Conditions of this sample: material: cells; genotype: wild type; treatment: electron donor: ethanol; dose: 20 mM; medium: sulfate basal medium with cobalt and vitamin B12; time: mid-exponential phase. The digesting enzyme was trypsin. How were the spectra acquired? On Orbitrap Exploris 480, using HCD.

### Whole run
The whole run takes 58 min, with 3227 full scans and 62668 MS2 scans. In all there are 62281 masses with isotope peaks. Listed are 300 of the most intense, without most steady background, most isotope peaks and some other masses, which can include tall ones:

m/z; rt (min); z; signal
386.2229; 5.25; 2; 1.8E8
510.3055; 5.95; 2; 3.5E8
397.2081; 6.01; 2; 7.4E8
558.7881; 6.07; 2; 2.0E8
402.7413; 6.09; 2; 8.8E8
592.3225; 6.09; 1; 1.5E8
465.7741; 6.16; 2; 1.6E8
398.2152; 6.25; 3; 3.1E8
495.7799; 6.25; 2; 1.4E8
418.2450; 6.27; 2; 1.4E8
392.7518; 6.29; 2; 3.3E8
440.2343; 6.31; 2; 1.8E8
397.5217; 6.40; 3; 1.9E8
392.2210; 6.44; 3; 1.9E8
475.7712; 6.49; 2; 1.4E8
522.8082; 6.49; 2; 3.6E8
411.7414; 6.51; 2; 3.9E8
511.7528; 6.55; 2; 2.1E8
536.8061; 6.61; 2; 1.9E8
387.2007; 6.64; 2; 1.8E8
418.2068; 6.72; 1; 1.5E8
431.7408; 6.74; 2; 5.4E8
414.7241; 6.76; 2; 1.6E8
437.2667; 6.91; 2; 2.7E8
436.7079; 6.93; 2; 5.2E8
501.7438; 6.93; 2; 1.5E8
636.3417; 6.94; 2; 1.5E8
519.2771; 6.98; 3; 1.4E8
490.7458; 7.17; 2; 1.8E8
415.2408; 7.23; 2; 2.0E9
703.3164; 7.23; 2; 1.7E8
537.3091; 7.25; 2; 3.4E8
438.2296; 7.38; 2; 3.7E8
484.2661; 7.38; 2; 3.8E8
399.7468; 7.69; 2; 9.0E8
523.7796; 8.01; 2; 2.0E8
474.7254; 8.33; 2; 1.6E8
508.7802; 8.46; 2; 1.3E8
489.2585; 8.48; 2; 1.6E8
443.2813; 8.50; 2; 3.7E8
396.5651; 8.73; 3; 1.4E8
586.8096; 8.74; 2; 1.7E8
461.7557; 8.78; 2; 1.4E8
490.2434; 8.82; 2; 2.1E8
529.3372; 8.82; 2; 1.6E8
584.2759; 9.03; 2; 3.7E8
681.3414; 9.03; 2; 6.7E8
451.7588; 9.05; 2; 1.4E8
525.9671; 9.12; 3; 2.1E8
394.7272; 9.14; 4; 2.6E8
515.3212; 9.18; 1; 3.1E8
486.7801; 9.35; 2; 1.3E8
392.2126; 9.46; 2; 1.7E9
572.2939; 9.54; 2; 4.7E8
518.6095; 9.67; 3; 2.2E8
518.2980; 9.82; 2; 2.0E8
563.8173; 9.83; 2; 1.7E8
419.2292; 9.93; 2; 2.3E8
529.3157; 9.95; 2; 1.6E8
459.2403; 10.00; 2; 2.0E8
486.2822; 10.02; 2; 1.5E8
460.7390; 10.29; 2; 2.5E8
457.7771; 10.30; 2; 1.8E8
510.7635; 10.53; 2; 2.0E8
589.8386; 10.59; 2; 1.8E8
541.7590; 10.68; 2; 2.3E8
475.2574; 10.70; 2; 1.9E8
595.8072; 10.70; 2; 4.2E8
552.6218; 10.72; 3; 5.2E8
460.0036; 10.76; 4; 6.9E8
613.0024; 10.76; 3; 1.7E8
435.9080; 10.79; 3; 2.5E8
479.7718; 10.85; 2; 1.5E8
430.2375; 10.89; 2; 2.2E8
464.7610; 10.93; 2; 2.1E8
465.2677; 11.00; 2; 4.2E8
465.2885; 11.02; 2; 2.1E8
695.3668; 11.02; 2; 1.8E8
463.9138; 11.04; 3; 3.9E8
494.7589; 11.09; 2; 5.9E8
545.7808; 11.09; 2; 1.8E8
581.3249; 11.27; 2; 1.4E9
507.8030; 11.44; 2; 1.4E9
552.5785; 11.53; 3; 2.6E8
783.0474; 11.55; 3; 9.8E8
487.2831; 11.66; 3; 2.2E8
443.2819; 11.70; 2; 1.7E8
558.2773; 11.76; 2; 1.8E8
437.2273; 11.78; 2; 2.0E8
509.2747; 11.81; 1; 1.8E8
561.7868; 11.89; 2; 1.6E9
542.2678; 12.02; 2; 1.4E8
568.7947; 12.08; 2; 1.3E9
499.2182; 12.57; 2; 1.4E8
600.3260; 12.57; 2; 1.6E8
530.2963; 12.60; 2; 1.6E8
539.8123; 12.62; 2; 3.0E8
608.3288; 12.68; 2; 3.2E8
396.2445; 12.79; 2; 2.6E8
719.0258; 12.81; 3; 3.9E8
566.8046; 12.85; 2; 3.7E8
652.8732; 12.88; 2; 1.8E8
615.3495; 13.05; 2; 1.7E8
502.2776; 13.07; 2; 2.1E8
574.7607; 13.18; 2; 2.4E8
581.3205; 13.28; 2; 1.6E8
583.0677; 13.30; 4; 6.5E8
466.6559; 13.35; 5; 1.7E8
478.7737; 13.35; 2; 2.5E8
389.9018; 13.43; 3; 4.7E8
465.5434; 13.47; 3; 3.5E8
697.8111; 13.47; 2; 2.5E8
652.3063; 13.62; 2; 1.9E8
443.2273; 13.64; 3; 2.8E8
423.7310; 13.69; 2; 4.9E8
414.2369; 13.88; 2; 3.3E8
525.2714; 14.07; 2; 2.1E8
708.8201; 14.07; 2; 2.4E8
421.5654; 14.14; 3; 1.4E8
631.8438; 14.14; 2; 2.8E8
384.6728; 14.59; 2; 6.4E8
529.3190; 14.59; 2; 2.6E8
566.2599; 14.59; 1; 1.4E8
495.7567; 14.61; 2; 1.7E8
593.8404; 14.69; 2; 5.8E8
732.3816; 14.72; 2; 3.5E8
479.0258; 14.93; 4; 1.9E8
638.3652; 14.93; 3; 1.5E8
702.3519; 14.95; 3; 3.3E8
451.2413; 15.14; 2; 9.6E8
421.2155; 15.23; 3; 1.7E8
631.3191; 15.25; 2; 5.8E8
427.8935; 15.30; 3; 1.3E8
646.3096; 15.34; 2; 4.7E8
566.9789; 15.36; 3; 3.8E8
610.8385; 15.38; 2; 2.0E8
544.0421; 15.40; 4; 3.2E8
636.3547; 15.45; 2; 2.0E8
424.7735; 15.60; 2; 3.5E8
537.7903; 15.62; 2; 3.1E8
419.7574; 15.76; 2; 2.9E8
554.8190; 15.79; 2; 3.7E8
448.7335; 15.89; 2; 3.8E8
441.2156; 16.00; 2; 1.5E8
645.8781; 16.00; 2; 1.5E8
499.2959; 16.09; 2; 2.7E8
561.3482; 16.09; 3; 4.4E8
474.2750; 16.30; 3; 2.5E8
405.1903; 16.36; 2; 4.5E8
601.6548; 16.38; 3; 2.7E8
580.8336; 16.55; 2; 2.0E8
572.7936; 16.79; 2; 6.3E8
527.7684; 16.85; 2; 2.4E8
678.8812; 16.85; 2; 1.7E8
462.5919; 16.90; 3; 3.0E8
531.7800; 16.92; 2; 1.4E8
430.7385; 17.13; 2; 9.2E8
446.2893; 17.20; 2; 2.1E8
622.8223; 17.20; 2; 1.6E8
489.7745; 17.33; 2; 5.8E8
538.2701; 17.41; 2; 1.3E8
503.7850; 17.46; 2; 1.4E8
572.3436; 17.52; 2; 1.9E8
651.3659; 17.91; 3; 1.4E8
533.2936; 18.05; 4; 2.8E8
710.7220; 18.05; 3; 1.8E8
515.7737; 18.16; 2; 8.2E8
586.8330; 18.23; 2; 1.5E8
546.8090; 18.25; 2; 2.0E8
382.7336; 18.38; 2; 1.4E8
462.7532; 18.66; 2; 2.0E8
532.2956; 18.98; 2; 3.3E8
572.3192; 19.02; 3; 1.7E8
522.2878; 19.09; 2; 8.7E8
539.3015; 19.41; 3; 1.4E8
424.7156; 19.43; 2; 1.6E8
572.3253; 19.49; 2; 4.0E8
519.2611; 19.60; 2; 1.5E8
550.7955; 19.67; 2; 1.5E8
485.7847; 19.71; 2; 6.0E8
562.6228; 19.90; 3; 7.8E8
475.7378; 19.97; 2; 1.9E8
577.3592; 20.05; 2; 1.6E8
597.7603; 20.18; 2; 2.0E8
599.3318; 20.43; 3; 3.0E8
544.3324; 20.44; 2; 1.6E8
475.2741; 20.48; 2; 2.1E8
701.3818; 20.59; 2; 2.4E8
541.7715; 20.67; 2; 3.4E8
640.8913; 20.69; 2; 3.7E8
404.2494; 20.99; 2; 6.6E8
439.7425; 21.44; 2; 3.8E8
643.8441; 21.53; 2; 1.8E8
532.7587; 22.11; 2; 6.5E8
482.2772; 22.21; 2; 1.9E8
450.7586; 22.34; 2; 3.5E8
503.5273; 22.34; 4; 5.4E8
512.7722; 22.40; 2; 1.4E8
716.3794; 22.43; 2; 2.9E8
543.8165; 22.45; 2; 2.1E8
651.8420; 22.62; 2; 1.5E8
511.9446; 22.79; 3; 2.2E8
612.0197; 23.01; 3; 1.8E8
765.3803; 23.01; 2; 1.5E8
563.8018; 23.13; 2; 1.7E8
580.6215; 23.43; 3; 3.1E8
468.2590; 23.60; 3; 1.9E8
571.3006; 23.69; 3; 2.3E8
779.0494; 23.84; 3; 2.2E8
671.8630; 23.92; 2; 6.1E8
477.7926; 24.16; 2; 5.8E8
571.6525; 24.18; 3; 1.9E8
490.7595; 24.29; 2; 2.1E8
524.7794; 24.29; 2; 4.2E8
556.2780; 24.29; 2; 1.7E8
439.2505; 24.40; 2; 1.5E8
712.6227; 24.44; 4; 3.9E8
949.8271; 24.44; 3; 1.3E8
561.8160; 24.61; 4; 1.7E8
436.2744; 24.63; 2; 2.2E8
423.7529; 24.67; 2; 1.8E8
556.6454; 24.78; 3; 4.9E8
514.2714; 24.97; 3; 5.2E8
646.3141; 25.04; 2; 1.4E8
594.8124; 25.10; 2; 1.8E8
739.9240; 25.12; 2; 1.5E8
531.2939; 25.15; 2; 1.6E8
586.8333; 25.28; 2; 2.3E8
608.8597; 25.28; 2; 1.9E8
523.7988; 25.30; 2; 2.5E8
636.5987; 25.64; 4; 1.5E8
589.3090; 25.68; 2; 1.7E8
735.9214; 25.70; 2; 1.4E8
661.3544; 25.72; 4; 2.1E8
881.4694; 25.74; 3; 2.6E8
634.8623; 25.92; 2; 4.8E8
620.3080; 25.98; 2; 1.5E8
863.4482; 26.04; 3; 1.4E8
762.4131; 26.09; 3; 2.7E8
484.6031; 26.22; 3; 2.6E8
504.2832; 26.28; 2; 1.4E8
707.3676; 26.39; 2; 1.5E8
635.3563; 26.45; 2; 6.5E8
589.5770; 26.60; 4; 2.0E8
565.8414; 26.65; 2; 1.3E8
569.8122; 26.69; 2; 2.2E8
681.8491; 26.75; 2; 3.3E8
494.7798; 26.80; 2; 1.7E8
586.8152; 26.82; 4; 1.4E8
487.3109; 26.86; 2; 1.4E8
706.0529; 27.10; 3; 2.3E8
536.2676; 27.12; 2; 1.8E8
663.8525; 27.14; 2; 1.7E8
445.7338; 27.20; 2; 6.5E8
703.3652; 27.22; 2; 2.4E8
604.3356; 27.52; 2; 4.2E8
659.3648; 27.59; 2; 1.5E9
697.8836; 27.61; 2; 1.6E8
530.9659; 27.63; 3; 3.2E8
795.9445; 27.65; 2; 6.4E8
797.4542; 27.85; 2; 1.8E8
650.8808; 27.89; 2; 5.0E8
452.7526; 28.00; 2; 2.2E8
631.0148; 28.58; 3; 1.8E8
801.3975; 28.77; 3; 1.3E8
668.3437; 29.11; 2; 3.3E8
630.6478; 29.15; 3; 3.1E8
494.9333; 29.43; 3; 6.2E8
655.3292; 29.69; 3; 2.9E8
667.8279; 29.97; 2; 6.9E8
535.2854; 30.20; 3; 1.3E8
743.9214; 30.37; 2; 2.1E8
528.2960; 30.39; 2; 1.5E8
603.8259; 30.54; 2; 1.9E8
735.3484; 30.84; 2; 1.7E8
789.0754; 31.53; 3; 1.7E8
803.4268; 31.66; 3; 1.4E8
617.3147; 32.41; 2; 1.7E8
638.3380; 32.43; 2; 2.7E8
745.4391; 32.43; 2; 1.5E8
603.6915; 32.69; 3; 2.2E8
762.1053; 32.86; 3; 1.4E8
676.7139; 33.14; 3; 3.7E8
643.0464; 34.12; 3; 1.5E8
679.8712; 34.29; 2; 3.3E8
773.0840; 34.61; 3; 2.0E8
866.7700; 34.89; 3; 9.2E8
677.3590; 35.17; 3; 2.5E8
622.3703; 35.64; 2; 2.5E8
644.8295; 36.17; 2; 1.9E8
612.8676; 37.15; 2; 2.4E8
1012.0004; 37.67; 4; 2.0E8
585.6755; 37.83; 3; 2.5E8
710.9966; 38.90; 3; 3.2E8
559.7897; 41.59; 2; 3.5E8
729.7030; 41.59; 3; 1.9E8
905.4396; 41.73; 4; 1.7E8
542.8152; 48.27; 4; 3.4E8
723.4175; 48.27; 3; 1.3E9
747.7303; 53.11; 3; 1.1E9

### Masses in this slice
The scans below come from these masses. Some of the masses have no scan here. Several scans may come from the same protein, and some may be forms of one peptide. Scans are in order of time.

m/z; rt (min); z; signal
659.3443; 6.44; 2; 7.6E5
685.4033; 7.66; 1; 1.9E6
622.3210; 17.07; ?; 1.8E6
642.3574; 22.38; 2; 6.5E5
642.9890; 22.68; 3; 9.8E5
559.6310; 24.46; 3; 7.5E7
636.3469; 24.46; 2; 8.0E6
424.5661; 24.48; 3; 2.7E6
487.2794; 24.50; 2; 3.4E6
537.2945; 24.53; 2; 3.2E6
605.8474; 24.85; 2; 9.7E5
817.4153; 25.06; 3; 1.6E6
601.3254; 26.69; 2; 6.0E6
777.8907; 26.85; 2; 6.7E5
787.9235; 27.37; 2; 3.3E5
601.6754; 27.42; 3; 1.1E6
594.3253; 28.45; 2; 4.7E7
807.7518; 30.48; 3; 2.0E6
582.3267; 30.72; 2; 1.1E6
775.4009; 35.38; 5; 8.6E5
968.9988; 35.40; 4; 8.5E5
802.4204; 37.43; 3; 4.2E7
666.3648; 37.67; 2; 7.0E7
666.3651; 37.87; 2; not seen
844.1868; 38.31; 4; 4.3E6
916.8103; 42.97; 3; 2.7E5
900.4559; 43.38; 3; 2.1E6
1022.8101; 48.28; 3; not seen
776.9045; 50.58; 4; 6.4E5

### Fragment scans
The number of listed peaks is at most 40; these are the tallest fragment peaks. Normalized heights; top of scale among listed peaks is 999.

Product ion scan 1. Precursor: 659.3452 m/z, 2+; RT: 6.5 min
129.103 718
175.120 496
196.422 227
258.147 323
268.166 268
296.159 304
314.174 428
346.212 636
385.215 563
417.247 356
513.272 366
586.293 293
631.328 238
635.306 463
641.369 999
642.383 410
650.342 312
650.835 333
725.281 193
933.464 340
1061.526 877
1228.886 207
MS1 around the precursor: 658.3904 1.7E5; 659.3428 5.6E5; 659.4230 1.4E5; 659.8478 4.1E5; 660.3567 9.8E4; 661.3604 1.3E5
Candidate peptides:
  KQQANITETER: 0.90
Protein: Type II toxin-antitoxin system RelE/ParE family toxin (C3Y92_19690, A0A4P6HT43, Solidesulfovibrio carbinolicus)
Explained peaks: 175.120 y1 | 385.215 b3 | 586.293 y10-H2O^2 | 635.306 y5 | 650.342 precursor-H2O^2 | 650.835 precursor-NH3^2 | 933.464 y8 | 1061.526 y9

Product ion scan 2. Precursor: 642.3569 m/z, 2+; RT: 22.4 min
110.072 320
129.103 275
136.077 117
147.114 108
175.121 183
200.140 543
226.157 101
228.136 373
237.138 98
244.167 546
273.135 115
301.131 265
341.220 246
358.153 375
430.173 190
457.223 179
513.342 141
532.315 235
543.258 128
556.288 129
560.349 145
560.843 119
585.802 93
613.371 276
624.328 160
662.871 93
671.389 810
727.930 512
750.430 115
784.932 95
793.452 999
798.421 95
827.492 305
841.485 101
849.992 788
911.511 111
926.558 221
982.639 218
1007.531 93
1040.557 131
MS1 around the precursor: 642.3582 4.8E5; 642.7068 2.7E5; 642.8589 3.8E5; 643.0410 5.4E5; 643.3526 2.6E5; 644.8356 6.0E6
Candidate peptides:
  YGHVVLEIEPK: 0.99
Protein: Elongation factor G (fusA, A0A4P6HNU5, Solidesulfovibrio carbinolicus)
Explained peaks: 110.072 Imm-H | 129.103 y1-H2O | 136.077 Imm-Y | 147.114 y1 | 226.157 y2-H2O | 244.167 y2 | 358.153 b3 | 457.223 b4 | 532.315 y9^2 | 556.288 b5 | 798.421 b7 | 827.492 y7 | 911.511 b8 | 926.558 y8 | 1040.557 b9

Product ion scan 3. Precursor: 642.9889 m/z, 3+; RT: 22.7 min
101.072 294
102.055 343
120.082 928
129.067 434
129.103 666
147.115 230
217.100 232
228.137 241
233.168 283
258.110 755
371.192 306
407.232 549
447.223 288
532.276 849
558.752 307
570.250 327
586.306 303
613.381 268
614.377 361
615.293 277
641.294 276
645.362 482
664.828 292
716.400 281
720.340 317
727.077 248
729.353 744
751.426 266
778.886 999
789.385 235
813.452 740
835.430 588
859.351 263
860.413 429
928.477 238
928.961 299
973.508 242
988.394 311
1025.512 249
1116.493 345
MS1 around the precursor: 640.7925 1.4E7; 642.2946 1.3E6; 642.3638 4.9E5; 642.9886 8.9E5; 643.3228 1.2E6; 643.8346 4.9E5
Candidate peptides:
  AGELVEVIKETDDERHS: 0.99
Protein: Type II toxin-antitoxin system RelE/ParE family toxin (C3Y92_19690, A0A4P6HT43, Solidesulfovibrio carbinolicus)
Explained peaks: 101.072 a2 | 102.055 Imm-E | 129.067 b2 | 258.110 b3 | 371.192 b4 | 558.752 y9^2 | 615.293 y10^2 | 664.828 y11^2 | 720.340 y12-H2O^2 | 729.353 y12^2 | 778.886 y13^2 | 835.430 y14^2 | 859.351 y7 | 988.394 y8 | 1116.493 y9

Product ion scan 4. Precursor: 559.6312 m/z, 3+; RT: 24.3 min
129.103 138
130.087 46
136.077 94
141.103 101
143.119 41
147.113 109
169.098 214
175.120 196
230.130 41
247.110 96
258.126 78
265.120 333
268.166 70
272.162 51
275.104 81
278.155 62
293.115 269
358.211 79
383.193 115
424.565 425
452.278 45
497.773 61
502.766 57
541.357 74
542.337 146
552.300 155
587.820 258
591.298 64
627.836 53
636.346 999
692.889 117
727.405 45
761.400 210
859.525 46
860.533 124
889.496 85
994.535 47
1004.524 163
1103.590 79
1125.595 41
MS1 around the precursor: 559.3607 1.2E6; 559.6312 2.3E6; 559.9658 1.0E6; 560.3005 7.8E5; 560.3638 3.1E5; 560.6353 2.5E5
Candidate peptides:
  EYIPAVDKGIQNAMK: 0.99
Protein: Elongation factor G (fusA, A0A4P6HNU5, Solidesulfovibrio carbinolicus)
Explained peaks: 129.103 y1-H2O | 130.087 y1-NH3 | 136.077 Imm-Y | 141.103 PA-CO internal | 147.113 y1 | 169.098 PA internal | 265.120 a2 | 268.166 PAV internal | 275.104 b2-H2O | 278.155 y2 | 293.115 b2 | 383.193 PAVD internal | 424.565 y12^3 | 502.766 y9^2 | 552.300 y10^2 | 587.820 y11^2 | 591.298 y5 | 627.836 y12-NH3^2 | 636.346 y12^2 | 692.889 y13^2 | 761.400 y7 | 889.496 y8 | 1004.524 y9 | 1103.590 y10

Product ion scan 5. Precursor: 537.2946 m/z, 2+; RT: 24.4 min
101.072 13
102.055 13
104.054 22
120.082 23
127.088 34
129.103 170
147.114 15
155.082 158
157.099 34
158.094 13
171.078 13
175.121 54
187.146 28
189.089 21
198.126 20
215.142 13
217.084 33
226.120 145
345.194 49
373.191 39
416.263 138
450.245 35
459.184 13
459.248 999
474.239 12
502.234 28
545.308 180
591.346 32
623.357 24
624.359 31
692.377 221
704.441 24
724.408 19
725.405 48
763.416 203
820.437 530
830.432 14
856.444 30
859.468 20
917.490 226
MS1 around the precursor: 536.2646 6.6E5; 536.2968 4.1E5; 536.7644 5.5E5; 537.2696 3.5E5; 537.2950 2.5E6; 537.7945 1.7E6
Candidate peptides:
  GVPGAFEGALR: 0.99
Protein: Heme b synthase (ahbD, A0A4P6HQJ7, Solidesulfovibrio carbinolicus)
Explained peaks: 102.055 Imm-E | 120.082 Imm-F | 127.088 PG-CO internal | 129.103 a2 | 155.082 PG internal | 157.099 b2 | 158.094 y1-NH3 | 175.121 y1 | 226.120 PGA internal | 373.191 PGAF internal | 416.263 y4 | 450.245 y9-H2O^2 | 459.248 y9^2 | 502.234 PGAFE internal | 545.308 y5 | 692.377 y6 | 763.416 y7 | 820.437 y8 | 917.490 y9

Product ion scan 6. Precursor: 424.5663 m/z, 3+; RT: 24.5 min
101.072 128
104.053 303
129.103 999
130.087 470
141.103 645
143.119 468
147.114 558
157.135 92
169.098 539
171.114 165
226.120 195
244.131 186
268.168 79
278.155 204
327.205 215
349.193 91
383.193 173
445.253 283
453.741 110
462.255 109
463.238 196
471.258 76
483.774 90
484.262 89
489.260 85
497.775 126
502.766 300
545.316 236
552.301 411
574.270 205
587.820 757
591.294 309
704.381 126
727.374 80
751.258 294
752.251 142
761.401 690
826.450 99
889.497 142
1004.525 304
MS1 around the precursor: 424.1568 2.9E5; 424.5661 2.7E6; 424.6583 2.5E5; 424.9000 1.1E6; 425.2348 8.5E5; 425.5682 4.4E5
Against scan 4, this peptide measures about 405.19 Da lighter. The two peak together, so the shorter may have broken off the longer in the ion source. Recurring here: scan 4's y2, y5, y7, y8, y9, y9^2, y10^2 and y11^2.
Candidate peptides:
  PAVDKGIQNAMK: 0.99
Protein: Elongation factor G (fusA, A0A4P6HNU5, Solidesulfovibrio carbinolicus)
Explained peaks: 101.072 Imm-Q | 104.053 Imm-M | 129.103 y1-H2O | 130.087 y1-NH3 | 141.103 a2 | 143.119 AV-CO internal | 147.114 y1 | 169.098 b2 | 171.114 AV internal | 244.131 DK internal | 268.168 b3 | 278.155 y2 | 349.193 y3 | 383.193 b4 | 445.253 y8^2 | 453.741 b9-NH3^2 | 462.255 b9^2 | 463.238 y4 | 489.260 b10-NH3^2 | 497.775 b10^2 | 502.766 y9^2 | 552.301 y10^2 | 574.270 y5-NH3 | 587.820 y11^2 | 591.294 y5 | 704.381 y6 | 761.401 y7 | 889.497 y8 | 1004.525 y9

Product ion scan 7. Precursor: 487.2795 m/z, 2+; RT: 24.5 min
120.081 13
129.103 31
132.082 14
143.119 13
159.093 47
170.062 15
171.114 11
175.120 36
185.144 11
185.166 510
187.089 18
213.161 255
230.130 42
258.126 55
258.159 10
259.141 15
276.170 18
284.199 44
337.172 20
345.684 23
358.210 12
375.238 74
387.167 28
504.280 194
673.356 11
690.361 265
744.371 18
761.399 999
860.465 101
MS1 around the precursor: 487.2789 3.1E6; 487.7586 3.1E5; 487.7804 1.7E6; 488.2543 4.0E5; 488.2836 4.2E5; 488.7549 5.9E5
Candidate peptides:
  LVAWEVTR: 0.99
Protein: Heme b synthase (ahbD, A0A4P6HQJ7, Solidesulfovibrio carbinolicus)
Explained peaks: 143.119 VA-CO internal | 159.093 Imm-W | 171.114 VA internal | 175.120 y1 | 185.166 a2 | 213.161 b2 | 230.130 AW-CO internal | 258.126 AW internal | 258.159 y2-H2O | 259.141 y2-NH3 | 276.170 y2 | 284.199 b3 | 337.172 y5-NH3^2 | 345.684 y5^2 | 358.210 y3-NH3 | 375.238 y3 | 387.167 AWE internal | 504.280 y4 | 690.361 y5 | 744.371 y6-NH3 | 761.399 y6 | 860.465 y7

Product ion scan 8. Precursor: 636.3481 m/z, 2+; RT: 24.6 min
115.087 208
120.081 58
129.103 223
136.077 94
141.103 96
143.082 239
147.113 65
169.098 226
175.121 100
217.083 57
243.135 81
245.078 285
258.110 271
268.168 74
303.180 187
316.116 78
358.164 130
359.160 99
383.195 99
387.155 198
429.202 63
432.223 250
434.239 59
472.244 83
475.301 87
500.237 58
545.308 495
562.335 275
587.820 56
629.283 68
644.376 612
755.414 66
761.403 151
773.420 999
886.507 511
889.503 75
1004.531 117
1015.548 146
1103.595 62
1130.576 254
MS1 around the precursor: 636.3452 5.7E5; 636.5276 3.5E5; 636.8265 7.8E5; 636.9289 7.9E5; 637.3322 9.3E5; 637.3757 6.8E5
Same neutral mass as scan 6, at another charge and at about the same time. Recurring here: scan 6's b2, b3, b4, y1, y7, y8, y9 and y11^2.
Candidate peptides:
  PAVDKGIQNAMK: 0.90
Protein: Elongation factor G (fusA, A0A4P6HNU5, Solidesulfovibrio carbinolicus)
Explained peaks: 129.103 y1-H2O | 141.103 a2 | 147.113 y1 | 169.098 b2 | 268.168 b3 | 383.195 b4 | 587.820 y11^2 | 761.403 y7 | 889.503 y8 | 1004.531 y9 | 1103.595 y10

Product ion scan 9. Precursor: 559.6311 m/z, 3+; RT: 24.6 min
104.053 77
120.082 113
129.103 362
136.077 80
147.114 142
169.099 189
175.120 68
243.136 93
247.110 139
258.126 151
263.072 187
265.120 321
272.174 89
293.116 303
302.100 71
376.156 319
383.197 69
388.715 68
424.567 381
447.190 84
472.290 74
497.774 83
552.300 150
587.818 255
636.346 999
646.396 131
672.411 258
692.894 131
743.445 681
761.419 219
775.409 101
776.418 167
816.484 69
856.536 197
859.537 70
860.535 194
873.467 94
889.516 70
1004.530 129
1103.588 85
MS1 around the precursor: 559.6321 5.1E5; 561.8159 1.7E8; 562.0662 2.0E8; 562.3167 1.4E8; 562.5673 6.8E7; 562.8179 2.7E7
The same precursor as scan 4 and at about the same time. The peaks in common include that scan's y8, y9, y10, y10^2, y11^2, y12^2, y12^3 and y13^2.
Candidate peptides:
  EYIPAVDKGIQNAMK: 0.90
Protein: Elongation factor G (fusA, A0A4P6HNU5, Solidesulfovibrio carbinolicus)
Explained peaks: 104.053 Imm-M | 129.103 y1-H2O | 136.077 Imm-Y | 147.114 y1 | 265.120 a2 | 293.116 b2 | 383.197 PAVD internal | 424.567 y12^3 | 552.300 y10^2 | 587.818 y11^2 | 636.346 y12^2 | 692.894 y13^2 | 889.516 y8 | 1004.530 y9 | 1103.588 y10

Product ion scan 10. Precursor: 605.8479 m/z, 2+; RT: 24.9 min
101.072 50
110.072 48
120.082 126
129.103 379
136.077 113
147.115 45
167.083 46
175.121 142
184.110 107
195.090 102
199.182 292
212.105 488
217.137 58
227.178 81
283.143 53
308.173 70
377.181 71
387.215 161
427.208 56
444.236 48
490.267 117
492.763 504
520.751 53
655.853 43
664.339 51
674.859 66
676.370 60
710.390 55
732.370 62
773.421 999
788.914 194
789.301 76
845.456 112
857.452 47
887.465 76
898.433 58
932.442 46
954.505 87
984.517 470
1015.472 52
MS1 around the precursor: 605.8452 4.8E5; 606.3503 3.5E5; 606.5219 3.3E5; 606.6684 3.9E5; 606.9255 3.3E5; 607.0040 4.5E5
Candidate peptides:
  LIPNPSVLSDR: 0.99
Protein: Probable sensor domain-containing protein (C3Y92_08295, A0A4P6HJE7, Solidesulfovibrio carbinolicus)
Explained peaks: 175.121 y1 | 184.110 PN-CO internal | 199.182 a2 | 212.105 PN internal | 227.178 b2 | 377.181 y3 | 387.215 y7^2 | 444.236 y8^2 | 490.267 y4 | 492.763 y9^2 | 676.370 y6 | 773.421 y7 | 887.465 y8 | 984.517 y9

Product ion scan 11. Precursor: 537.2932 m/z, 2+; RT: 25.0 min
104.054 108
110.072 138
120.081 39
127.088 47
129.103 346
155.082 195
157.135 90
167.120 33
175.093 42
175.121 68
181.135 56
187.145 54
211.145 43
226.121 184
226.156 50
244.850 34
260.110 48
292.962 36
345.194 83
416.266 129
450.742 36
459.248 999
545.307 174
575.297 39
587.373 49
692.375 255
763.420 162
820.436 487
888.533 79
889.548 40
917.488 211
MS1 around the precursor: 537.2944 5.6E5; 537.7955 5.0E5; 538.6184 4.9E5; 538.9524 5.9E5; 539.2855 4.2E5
Same precursor as scan 5. Shared peaks include scan 5's y1, y4, y5, y6, y7, y8, y9 and y9^2.
Candidate peptides:
  GVPGAFEGALR: 0.99
Protein: Heme b synthase (ahbD, A0A4P6HQJ7, Solidesulfovibrio carbinolicus)
Explained peaks: 120.081 Imm-F | 127.088 PG-CO internal | 129.103 a2 | 155.082 PG internal | 175.121 y1 | 226.121 PGA internal | 226.156 a3 | 416.266 y4 | 459.248 y9^2 | 545.307 y5 | 692.375 y6 | 763.420 y7 | 820.436 y8 | 917.488 y9

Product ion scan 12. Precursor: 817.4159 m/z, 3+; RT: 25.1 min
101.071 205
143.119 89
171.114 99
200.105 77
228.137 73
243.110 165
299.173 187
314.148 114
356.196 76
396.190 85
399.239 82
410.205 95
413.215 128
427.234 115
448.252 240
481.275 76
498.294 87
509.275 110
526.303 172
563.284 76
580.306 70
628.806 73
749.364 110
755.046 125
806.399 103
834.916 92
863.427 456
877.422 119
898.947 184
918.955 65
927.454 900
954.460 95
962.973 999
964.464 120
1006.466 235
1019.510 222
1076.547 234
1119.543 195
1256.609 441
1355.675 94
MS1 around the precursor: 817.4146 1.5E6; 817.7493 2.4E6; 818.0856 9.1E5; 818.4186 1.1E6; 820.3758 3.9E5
Candidate peptides:
  VAQNLAGAGGGQAVHLEQWDTATR: 0.99
Protein: Probable sensor domain-containing protein (C3Y92_08295, A0A4P6HJE7, Solidesulfovibrio carbinolicus)
Explained peaks: 101.071 Imm-Q | 143.119 a2 | 171.114 b2 | 200.105 AQ internal | 228.137 NL internal | 243.110 QN internal | 299.173 b3 | 314.148 AQN internal | 356.196 QNL internal | 396.190 b4-NH3 | 413.215 b4 | 427.234 AQNL internal | 448.252 y4 | 509.275 b5-NH3 | 526.303 b5 | 563.284 y5 | 580.306 b6-NH3 | 628.806 y10^2 | 749.364 y6 | 806.399 y14^2 | 834.916 y15^2 | 863.427 y16^2 | 877.422 y7 | 898.947 y17^2 | 918.955 y18-NH3^2 | 927.454 y18^2 | 954.460 y19-NH3^2 | 962.973 y19^2 | 1006.466 y8 | 1019.510 y20^2 | 1076.547 y21^2 | 1119.543 y9 | 1256.609 y10 | 1355.675 y11

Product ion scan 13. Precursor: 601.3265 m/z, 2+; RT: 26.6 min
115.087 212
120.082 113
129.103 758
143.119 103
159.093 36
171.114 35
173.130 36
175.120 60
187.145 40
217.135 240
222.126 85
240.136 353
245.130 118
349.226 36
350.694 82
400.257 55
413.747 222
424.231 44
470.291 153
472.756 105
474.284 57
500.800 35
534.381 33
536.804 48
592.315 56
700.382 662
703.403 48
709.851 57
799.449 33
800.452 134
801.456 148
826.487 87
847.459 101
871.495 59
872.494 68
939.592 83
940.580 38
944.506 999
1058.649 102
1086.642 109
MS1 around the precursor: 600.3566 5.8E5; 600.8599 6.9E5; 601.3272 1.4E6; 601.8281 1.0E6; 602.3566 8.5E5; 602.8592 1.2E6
Candidate peptides:
  EKPFPEIWR: 0.99
Protein: Heme b synthase (ahbD, A0A4P6HQJ7, Solidesulfovibrio carbinolicus)
Explained peaks: 120.082 Imm-F | 159.093 Imm-W | 175.120 y1 | 217.135 PF-CO internal | 240.136 b2-H2O | 245.130 PF internal | 350.694 y5^2 | 424.231 y6^2 | 472.756 y7^2 | 474.284 y3 | 536.804 y8^2 | 592.315 precursor-H2O^2 | 700.382 y5 | 847.459 y6 | 944.506 y7

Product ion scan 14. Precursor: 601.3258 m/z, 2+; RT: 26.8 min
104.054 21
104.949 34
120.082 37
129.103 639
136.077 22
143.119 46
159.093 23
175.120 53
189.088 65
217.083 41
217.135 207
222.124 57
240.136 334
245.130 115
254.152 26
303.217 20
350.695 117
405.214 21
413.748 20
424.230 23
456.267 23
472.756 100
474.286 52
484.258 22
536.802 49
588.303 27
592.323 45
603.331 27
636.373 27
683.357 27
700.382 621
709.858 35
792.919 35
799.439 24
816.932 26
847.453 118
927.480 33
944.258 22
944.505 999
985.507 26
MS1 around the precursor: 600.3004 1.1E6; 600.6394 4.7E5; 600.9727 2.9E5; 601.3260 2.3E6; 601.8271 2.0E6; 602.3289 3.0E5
The same precursor as scan 13 and at about the same time. Recurring here: that scan's y3, y5, y5^2, y6, y6^2, y7, y7^2 and y8^2.
Candidate peptides:
  EKPFPEIWR: 0.99
Protein: Heme b synthase (ahbD, A0A4P6HQJ7, Solidesulfovibrio carbinolicus)
Explained peaks: 120.082 Imm-F | 159.093 Imm-W | 175.120 y1 | 217.135 PF-CO internal | 240.136 b2-H2O | 245.130 PF internal | 350.695 y5^2 | 424.230 y6^2 | 472.756 y7^2 | 474.286 y3 | 484.258 b4-H2O | 536.802 y8^2 | 592.323 precursor-H2O^2 | 603.331 y4 | 683.357 y5-NH3 | 700.382 y5 | 847.453 y6 | 927.480 y7-NH3 | 944.505 y7

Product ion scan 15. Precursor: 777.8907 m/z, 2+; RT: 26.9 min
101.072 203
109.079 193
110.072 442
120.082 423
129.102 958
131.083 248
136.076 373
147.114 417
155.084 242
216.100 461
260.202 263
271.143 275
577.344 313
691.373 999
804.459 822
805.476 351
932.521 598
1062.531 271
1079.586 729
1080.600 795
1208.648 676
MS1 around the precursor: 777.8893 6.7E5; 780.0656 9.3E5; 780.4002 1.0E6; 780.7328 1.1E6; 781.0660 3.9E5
Candidate peptides:
  SAGMEFQINTTVTR: 0.90
Protein: Heme b synthase (ahbD, A0A4P6HQJ7, Solidesulfovibrio carbinolicus)
Explained peaks: 101.072 Imm-Q | 120.082 Imm-F | 131.083 a2 | 216.100 b3 | 691.373 y6 | 804.459 y7 | 932.521 y8 | 1079.586 y9 | 1208.648 y10

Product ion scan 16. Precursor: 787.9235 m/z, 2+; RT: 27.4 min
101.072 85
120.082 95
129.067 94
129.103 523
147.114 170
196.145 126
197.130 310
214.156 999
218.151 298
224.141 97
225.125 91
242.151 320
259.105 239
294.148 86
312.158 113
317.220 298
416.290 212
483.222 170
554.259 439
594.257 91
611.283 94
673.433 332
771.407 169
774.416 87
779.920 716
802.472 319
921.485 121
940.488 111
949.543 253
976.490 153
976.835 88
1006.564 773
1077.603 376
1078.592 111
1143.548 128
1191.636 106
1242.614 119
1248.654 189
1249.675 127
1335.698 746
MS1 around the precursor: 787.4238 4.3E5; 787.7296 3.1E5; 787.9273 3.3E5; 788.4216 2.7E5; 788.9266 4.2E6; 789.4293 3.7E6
Candidate peptides: unknown
Several fragments fit a peptide of similar m/z: QISGNAGFEGSIVVAK (2+, m/z 788.92): 147.114 y1 | 218.151 y2 | 242.151 b2 | 317.220 y3 | 802.472 y8 | 1191.636 y12 | 1248.654 y13 | 1335.698 y14

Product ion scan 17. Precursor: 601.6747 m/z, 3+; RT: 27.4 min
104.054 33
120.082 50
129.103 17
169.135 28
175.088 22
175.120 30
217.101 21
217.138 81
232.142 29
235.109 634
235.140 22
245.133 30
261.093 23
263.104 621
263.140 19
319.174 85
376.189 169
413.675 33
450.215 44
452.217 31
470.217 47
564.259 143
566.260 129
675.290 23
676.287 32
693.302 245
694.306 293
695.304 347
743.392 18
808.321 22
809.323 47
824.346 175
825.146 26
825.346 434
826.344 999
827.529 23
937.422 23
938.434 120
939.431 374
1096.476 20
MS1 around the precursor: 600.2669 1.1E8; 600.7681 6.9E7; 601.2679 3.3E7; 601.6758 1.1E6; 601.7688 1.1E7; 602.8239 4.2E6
Candidate peptides: unidentified
Several fragments fit a peptide of similar m/z: DFIMENMSGR (2+, m/z 600.27): 175.120 y1 | 232.142 y2 | 263.104 b2 | 319.174 y3 | 376.189 b3 | 450.215 y4 | 564.259 y5 | 693.302 y6 | 937.422 y8

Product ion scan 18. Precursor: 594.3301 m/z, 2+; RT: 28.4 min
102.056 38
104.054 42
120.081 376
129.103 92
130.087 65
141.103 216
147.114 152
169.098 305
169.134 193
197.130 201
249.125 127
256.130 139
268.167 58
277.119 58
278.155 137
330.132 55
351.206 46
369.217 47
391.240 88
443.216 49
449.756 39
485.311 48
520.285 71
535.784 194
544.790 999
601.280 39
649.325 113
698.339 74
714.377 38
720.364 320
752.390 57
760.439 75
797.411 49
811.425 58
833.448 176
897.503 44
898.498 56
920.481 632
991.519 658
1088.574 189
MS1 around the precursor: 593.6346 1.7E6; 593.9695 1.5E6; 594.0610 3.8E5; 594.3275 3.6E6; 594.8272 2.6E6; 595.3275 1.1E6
Candidate peptides:
  VPASLAEEIMK: 0.90
Protein: Elongation factor G (fusA, A0A4P6HNU5, Solidesulfovibrio carbinolicus)
Explained peaks: 102.056 Imm-E | 104.054 Imm-M | 129.103 y1-H2O | 130.087 y1-NH3 | 141.103 PA-CO internal | 147.114 y1 | 169.098 PA internal | 169.134 a2 | 197.130 b2 | 256.130 PAS internal | 268.167 b3 | 278.155 y2 | 330.132 AEE internal | 369.217 PASL internal | 391.240 y3 | 443.216 LAEE internal | 520.285 y4 | 535.784 y10-H2O^2 | 544.790 y10^2 | 649.325 y5 | 720.364 y6 | 797.411 b8 | 833.448 y7 | 920.481 y8 | 991.519 y9 | 1088.574 y10

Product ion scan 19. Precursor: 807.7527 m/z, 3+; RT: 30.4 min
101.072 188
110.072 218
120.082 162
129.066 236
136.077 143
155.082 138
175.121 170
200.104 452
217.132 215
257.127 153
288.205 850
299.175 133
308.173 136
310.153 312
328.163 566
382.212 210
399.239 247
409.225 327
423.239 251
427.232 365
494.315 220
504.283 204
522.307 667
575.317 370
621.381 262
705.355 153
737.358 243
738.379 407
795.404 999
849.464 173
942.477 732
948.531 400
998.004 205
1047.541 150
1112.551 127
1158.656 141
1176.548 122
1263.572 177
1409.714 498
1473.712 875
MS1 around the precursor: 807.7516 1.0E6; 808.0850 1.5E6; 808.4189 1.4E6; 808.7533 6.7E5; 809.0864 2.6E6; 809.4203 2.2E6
Candidate peptides:
  AGAQVITAHVPLSSM(+15.99)FGYATDLR: 0.99
Protein: Elongation factor G (fusA, A0A4P6HNU5, Solidesulfovibrio carbinolicus)
Explained peaks: 101.072 a2 | 110.072 Imm-H | 120.082 Imm-F | 129.066 b2 | 136.077 Imm-Y | 175.121 y1 | 200.104 b3 | 257.127 GAQ internal | 288.205 y2 | 299.175 AQV internal | 308.173 AHV internal | 310.153 b4-H2O | 328.163 b4 | 399.239 a5 | 409.225 b5-H2O | 423.239 ITAH internal | 427.232 b5 | 504.283 y4 | 522.307 b6-H2O | 575.317 y5 | 705.355 y13-CH4SO^2 | 737.358 y13^2 | 738.379 y6 | 795.404 y7 | 849.464 b9 | 942.477 y8 | 948.531 b10 | 998.004 y18^2 | 1047.541 y19^2 | 1158.656 b12 | 1176.548 y10 | 1263.572 y11 | 1409.714 y13-CH4SO | 1473.712 y13

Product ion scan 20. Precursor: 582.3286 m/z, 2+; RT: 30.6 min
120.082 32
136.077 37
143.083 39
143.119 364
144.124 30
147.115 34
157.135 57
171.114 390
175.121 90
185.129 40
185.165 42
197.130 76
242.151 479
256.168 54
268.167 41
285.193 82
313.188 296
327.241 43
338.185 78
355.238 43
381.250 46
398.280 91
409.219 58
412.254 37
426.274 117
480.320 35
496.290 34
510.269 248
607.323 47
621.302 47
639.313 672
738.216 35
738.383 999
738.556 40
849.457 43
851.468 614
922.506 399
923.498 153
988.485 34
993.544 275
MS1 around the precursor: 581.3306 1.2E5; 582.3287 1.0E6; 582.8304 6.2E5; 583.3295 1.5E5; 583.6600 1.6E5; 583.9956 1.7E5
Candidate peptides:
  GLAALVETAYR: 0.99
Protein: Probable sensor domain-containing protein (C3Y92_08295, A0A4P6HJE7, Solidesulfovibrio carbinolicus)
Explained peaks: 136.077 Imm-Y | 143.083 AA internal | 143.119 a2 | 144.124 a2 iso1 | 157.135 LA-CO internal | 171.114 b2 | 175.121 y1 | 185.129 LA internal | 242.151 b3 | 256.168 LAA internal | 285.193 a4 | 313.188 b4 | 338.185 y2 | 355.238 AALV internal | 398.280 a5 | 409.219 y3 | 426.274 b5 | 510.269 y4 | 621.302 y5-H2O | 639.313 y5 | 738.383 y6 | 851.468 y7 | 922.506 y8 | 993.544 y9

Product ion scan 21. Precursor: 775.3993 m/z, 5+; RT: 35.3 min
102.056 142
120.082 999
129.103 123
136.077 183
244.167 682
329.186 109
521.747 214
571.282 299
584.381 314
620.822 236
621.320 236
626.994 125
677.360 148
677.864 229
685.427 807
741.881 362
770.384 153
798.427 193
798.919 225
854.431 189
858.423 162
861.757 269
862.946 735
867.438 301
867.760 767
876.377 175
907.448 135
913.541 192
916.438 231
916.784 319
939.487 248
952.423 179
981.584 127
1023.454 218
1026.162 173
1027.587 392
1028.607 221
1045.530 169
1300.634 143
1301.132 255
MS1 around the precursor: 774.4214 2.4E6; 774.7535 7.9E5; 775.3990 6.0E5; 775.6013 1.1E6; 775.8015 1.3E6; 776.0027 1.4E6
Candidate peptides:
  QTGGRGQYGHVVLEIEPKEDGGYEFVNDITGGIIPK: 0.90
Protein: Elongation factor G (fusA, A0A4P6HNU5, Solidesulfovibrio carbinolicus)
Explained peaks: 102.056 Imm-E | 120.082 Imm-F | 129.103 y1-H2O | 136.077 Imm-Y | 244.167 y2 | 329.186 ITGG internal | 521.747 b10^2 | 571.282 b11^2 | 584.381 y6 | 620.822 b12^2 | 621.320 b12^2 iso1 | 677.360 b13^2 | 677.864 b13^2 iso1 | 685.427 y7 | 741.881 b14^2 | 798.427 b15^2 | 854.431 b16-NH3^2 | 862.946 b16^2 | 913.541 y9 | 916.438 b25^3 | 1027.587 y10 | 1300.634 b24^2 | 1301.132 b24^2 iso1

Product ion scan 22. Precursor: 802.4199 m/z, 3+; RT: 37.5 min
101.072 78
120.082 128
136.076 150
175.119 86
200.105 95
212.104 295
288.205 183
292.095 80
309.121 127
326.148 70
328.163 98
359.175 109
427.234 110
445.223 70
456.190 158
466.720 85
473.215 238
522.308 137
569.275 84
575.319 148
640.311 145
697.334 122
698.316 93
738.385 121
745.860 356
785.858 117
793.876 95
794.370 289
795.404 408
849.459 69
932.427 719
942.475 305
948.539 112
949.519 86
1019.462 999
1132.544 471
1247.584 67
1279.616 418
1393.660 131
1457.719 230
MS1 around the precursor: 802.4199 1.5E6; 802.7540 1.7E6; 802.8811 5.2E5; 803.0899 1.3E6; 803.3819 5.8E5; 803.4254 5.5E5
Against scan 19, this peptide measures about 16.00 Da lighter. The peaks in common include that scan's b9, b10, y1, y2, y5, y6, y7 and y8. Shifted by that mass: that scan's y11 to 1247.584, y13 to 1457.719.
Candidate peptides:
  AGAQVITAHVPLSSMFGYATDLR: 0.99
Protein: Elongation factor G (fusA, A0A4P6HNU5, Solidesulfovibrio carbinolicus)
Explained peaks: 101.072 a2 | 120.082 Imm-F | 136.076 Imm-Y | 175.119 y1 | 200.105 b3 | 288.205 y2 | 328.163 b4 | 427.234 b5 | 522.308 b6-H2O | 575.319 y5 | 738.385 y6 | 795.404 y7 | 849.459 b9 | 942.475 y8 | 948.539 b10 | 1247.584 y11 | 1457.719 y13

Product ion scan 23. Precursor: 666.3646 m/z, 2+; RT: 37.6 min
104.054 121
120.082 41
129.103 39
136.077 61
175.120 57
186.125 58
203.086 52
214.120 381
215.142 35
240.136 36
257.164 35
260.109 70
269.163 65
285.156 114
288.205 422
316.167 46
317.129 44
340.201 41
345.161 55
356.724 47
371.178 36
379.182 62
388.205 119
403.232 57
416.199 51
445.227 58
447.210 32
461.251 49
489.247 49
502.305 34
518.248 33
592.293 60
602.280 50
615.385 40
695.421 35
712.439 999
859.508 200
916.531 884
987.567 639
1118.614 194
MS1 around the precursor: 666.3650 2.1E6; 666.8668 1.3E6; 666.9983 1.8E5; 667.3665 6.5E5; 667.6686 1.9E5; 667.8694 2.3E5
Candidate peptides:
  GGVMAGFPLVDIR: 0.99
Protein: Elongation factor G (fusA, A0A4P6HNU5, Solidesulfovibrio carbinolicus)
Explained peaks: 104.054 Imm-M | 120.082 Imm-F | 175.120 y1 | 186.125 a3 | 203.086 MA internal | 214.120 b3 | 260.109 MAG internal | 288.205 y2 | 345.161 b4 | 356.724 y6^2 | 388.205 a5 | 403.232 y3 | 416.199 b5 | 502.305 y4 | 602.280 b7-H2O | 615.385 y5 | 712.439 y6 | 859.508 y7 | 916.531 y8 | 987.567 y9 | 1118.614 y10

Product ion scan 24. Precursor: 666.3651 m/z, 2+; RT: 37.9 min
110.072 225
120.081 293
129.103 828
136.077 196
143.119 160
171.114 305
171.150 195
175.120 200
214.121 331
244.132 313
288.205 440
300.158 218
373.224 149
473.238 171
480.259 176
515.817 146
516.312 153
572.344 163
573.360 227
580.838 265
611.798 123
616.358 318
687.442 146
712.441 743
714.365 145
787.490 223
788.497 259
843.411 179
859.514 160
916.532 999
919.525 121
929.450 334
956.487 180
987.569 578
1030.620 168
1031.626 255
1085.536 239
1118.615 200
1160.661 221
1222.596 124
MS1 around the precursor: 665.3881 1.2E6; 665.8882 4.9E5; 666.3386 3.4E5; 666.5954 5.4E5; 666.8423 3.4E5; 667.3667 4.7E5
The same precursor as scan 23 and at about the same time. Recurring here: scan 23's b3, y1, y2, y6, y7, y8, y9 and y10.
Candidate peptides:
  GGVMAGFPLVDIR: 0.99
Protein: Elongation factor G (fusA, A0A4P6HNU5, Solidesulfovibrio carbinolicus)
Explained peaks: 120.081 Imm-F | 175.120 y1 | 214.121 b3 | 288.205 y2 | 712.441 y6 | 859.514 y7 | 916.532 y8 | 987.569 y9 | 1118.615 y10
Probable second peptide in the scan: SGVVVSFKPFLDYHEIEYAGFTR (4+, m/z 666.09): 244.132 b3 | 480.259 y4 | 714.365 y6 | 843.411 y7 | 956.487 y8 | 1085.536 y9 | 1222.596 y10

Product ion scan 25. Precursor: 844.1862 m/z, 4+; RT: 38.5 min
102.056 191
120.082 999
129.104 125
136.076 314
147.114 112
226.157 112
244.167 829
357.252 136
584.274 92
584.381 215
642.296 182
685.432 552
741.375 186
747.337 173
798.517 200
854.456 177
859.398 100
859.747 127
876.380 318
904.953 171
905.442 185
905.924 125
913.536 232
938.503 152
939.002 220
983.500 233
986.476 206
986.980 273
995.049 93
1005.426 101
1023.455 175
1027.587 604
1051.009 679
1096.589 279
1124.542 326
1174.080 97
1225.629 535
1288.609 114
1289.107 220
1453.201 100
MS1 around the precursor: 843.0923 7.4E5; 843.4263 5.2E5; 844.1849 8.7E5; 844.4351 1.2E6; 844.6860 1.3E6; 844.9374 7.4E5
Relative to scan 21, the neutral mass is about 499.24 Da lighter. The peaks in common include scan 21's y2, y6, y7, y9 and y10. Shifted by that mass, divided by the ion's charge: scan 21's b24^2 to 1051.009 (b19^2 here).
Candidate peptides:
  GQYGHVVLEIEPKEDGGYEFVNDITGGIIPK: 0.99
Protein: Elongation factor G (fusA, A0A4P6HNU5, Solidesulfovibrio carbinolicus)
Explained peaks: 102.056 Imm-E | 120.082 Imm-F | 129.104 y1-H2O | 136.076 Imm-Y | 147.114 y1 | 226.157 y2-H2O | 244.167 y2 | 357.252 y3 | 584.274 PKEDGG internal | 584.381 y6 | 642.296 b6 | 685.432 y7 | 741.375 b7 | 798.517 y8 | 854.456 b8 | 859.398 b23^3 | 904.953 b17^2 | 913.536 y9 | 983.500 b9 | 986.476 b18^2 | 986.980 b18^2 iso1 | 1027.587 y10 | 1051.009 b19^2 | 1096.589 b10 | 1124.542 b20^2 | 1174.080 b21^2 | 1225.629 b11 | 1288.609 b23^2 | 1289.107 b23^2 iso1

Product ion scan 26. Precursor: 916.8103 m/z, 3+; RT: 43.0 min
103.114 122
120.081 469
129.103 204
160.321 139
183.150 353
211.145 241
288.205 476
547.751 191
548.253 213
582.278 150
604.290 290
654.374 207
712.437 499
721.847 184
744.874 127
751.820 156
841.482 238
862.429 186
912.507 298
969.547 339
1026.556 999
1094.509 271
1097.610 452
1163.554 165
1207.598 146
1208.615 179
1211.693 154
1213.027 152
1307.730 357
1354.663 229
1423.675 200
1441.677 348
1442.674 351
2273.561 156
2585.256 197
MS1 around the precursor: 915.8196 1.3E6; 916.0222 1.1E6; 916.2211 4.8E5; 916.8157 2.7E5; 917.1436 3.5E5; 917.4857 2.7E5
Candidate peptides:
  EEGRYPSFQLFSPLAGGAEPVLDLR: 0.90
Protein: Probable sensor domain-containing protein (C3Y92_08295, A0A4P6HJE7, Solidesulfovibrio carbinolicus)
Explained peaks: 120.081 Imm-F | 183.150 PL-CO internal | 211.145 PL internal | 288.205 y2 | 547.751 b9^2 | 548.253 b9^2 iso1 | 604.290 b10^2 | 654.374 y13^2 | 712.437 y6 | 841.482 y7 | 912.507 y8 | 969.547 y9 | 1026.556 y10 | 1094.509 b9 | 1097.610 y11 | 1207.598 b10 | 1208.615 y22-NH3^2 | 1307.730 y13 | 1354.663 b11 | 1423.675 b12-H2O | 1441.677 b12 | 1442.674 b12 iso1

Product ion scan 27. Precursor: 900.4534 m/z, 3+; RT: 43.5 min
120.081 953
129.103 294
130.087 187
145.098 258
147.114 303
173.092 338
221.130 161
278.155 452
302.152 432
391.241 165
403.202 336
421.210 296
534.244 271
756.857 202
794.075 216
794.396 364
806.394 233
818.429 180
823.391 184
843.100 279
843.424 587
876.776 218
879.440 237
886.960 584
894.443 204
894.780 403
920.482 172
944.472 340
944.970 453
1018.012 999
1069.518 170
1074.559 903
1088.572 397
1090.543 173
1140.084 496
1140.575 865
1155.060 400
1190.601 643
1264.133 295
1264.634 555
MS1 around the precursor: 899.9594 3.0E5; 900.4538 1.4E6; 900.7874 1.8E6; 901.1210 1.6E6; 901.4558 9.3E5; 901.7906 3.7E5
Relative to scan 18, the neutral mass is about 1511.69 Da heavier. The peaks in common include scan 18's y1, y2, y3, y8 and y10.
Candidate peptides:
  ATFTMIFDHYERVPASLAEEIMK: 0.99
Protein: Elongation factor G (fusA, A0A4P6HNU5, Solidesulfovibrio carbinolicus)
Explained peaks: 120.081 Imm-F | 129.103 y1-H2O | 130.087 y1-NH3 | 145.098 a2 | 147.114 y1 | 173.092 b2 | 278.155 y2 | 302.152 b3-H2O | 391.241 y3 | 403.202 b4-H2O | 421.210 b4 | 534.244 b5-H2O | 756.857 b12^2 | 794.396 b7-H2O | 806.394 b13^2 | 818.429 y14^2 | 876.776 y22^3 | 886.960 y15^2 | 894.443 precursor-H2O^3 | 894.780 precursor-NH3^3 | 920.482 y8 | 944.472 y16^2 | 944.970 y16^2 iso1 | 1018.012 y17^2 | 1074.559 y18^2 | 1088.572 y10 | 1090.543 b19^2 | 1140.084 y19^2 | 1155.060 b20^2 | 1190.601 y20^2 | 1264.133 y21^2 | 1264.634 y21^2 iso1

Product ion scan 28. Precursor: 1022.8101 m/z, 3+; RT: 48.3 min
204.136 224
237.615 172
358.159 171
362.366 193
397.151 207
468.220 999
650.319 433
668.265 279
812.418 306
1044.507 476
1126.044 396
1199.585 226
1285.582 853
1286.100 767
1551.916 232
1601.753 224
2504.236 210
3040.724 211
Candidate peptides: none found

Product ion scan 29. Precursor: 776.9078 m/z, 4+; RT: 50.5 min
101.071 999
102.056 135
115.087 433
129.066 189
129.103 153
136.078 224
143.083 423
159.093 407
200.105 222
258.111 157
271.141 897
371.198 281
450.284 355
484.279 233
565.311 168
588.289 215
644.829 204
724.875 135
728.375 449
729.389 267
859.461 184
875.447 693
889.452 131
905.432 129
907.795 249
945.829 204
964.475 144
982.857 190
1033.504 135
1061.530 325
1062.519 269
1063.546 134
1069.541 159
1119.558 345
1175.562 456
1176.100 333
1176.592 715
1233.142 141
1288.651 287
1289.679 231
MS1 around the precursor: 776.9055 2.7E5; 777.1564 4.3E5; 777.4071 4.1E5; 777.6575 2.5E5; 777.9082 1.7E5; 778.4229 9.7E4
Candidate peptides:
  AAQLGAEIITAKEYEEVLNWFYDFRK: 0.99
Protein: Heme b synthase (ahbD, A0A4P6HQJ7, Solidesulfovibrio carbinolicus)
Explained peaks: 101.071 Imm-Q | 102.056 Imm-E | 115.087 a2 | 129.066 GA internal | 129.103 y1-H2O | 136.078 Imm-Y | 143.083 b2 | 159.093 Imm-W | 200.105 AQ internal | 258.111 GAE internal | 271.141 b3 | 450.284 y3 | 565.311 y4 | 588.289 y8^2 | 644.829 y9^2 | 728.375 y5 | 875.447 y6 | 907.795 y22^3 | 1033.504 y15^2 | 1061.530 y7 | 1119.558 y17^2 | 1175.562 y8 | 1176.100 y18^2 | 1176.592 y18^2 iso1 | 1288.651 y9

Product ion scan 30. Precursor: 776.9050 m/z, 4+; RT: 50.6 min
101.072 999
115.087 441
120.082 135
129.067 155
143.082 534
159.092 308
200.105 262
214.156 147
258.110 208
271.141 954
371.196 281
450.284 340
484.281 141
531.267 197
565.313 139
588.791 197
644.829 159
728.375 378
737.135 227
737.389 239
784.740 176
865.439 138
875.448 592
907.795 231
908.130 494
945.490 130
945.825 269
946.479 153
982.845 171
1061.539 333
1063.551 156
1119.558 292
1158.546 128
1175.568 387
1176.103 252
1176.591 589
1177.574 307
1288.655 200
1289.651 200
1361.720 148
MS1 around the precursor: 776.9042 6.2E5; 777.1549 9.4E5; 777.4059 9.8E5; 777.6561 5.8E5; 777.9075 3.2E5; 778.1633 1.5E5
Same precursor as scan 29 and at about the same time. The peaks in common include scan 29's y5, y6, y8, y9, y9^2, y17^2, y18^2 and y22^3.
Candidate peptides:
  AAQLGAEIITAKEYEEVLNWFYDFRK: 0.90
Protein: Heme b synthase (ahbD, A0A4P6HQJ7, Solidesulfovibrio carbinolicus)
Explained peaks: 101.072 Imm-Q | 115.087 a2 | 120.082 Imm-F | 129.067 GA internal | 143.082 b2 | 159.092 Imm-W | 200.105 AQ internal | 258.110 GAE internal | 271.141 b3 | 371.196 LGAE internal | 450.284 y3 | 531.267 y7^2 | 565.313 y4 | 644.829 y9^2 | 728.375 y5 | 737.389 b8-NH3 | 875.448 y6 | 907.795 y22^3 | 908.130 y22^3 iso1 | 945.490 y23^3 | 945.825 y23^3 iso1 | 1119.558 y17^2 | 1158.546 y8-NH3 | 1175.568 y8 | 1176.103 y18^2 | 1288.655 y9 | 1289.651 y9 iso1

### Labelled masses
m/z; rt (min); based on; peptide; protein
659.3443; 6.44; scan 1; KQQANITETER; Type II toxin-antitoxin system RelE/ParE family toxin (A0A4P6HT43)
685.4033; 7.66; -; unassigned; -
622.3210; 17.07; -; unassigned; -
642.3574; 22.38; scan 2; YGHVVLEIEPK; fusA
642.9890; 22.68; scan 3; AGELVEVIKETDDERHS; Type II toxin-antitoxin system RelE/ParE family toxin (A0A4P6HT43)
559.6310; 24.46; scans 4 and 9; EYIPAVDKGIQNAMK; fusA
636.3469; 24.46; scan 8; PAVDKGIQNAMK; fusA
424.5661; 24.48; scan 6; PAVDKGIQNAMK; fusA
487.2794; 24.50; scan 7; LVAWEVTR; ahbD
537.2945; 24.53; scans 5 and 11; GVPGAFEGALR; ahbD
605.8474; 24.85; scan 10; LIPNPSVLSDR; Probable sensor domain-containing protein (A0A4P6HJE7)
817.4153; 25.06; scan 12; VAQNLAGAGGGQAVHLEQWDTATR; Probable sensor domain-containing protein (A0A4P6HJE7)
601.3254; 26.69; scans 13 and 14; EKPFPEIWR; ahbD
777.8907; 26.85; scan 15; SAGMEFQINTTVTR; ahbD
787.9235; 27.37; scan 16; unassigned; -
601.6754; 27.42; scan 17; unassigned; -
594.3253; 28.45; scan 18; VPASLAEEIMK; fusA
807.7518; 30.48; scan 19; AGAQVITAHVPLSSM(+15.99)FGYATDLR; fusA
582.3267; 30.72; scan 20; GLAALVETAYR; Probable sensor domain-containing protein (A0A4P6HJE7)
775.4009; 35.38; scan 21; QTGGRGQYGHVVLEIEPKEDGGYEFVNDITGGIIPK; fusA
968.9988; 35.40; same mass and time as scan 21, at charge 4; QTGGRGQYGHVVLEIEPKEDGGYEFVNDITGGIIPK; fusA
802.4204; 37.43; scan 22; AGAQVITAHVPLSSMFGYATDLR; fusA
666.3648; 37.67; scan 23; GGVMAGFPLVDIR; fusA
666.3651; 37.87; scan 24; GGVMAGFPLVDIR; fusA
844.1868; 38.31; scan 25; GQYGHVVLEIEPKEDGGYEFVNDITGGIIPK; fusA
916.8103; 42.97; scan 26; EEGRYPSFQLFSPLAGGAEPVLDLR; Probable sensor domain-containing protein (A0A4P6HJE7)
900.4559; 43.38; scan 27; ATFTMIFDHYERVPASLAEEIMK; fusA
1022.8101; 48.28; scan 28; unassigned; -
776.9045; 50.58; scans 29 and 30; AAQLGAEIITAKEYEEVLNWFYDFRK; ahbD

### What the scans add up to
- Scans 1 and 3: 2 peptides of Type II toxin-antitoxin system RelE/ParE family toxin (C3Y92_19690, A0A4P6HT43, Solidesulfovibrio carbinolicus). These scans cover residues 82-92 and 116-132 of its 132 residues.
- Scans 2, 4, 6, 8, 9, 18, 19, 21, 22, 23, 24, 25 and 27: 9 peptides of Elongation factor G (fusA, A0A4P6HNU5, Solidesulfovibrio carbinolicus). These scans cover residues 500-563, 637-659 and 666-688 of its 690 residues.
- Scans 5, 7, 11, 13, 14, 15, 29 and 30: 5 peptides of Heme b synthase (ahbD, A0A4P6HQJ7, Solidesulfovibrio carbinolicus). These scans cover residues 44-51, 162-172, 179-192, 224-249 and 322-330 of its 387 residues.
- Scans 10, 12, 20 and 26: 4 peptides of Probable sensor domain-containing protein (C3Y92_08295, A0A4P6HJE7, Solidesulfovibrio carbinolicus). These scans cover residues 47-68, 74-98 and 283-306 of its 420 residues.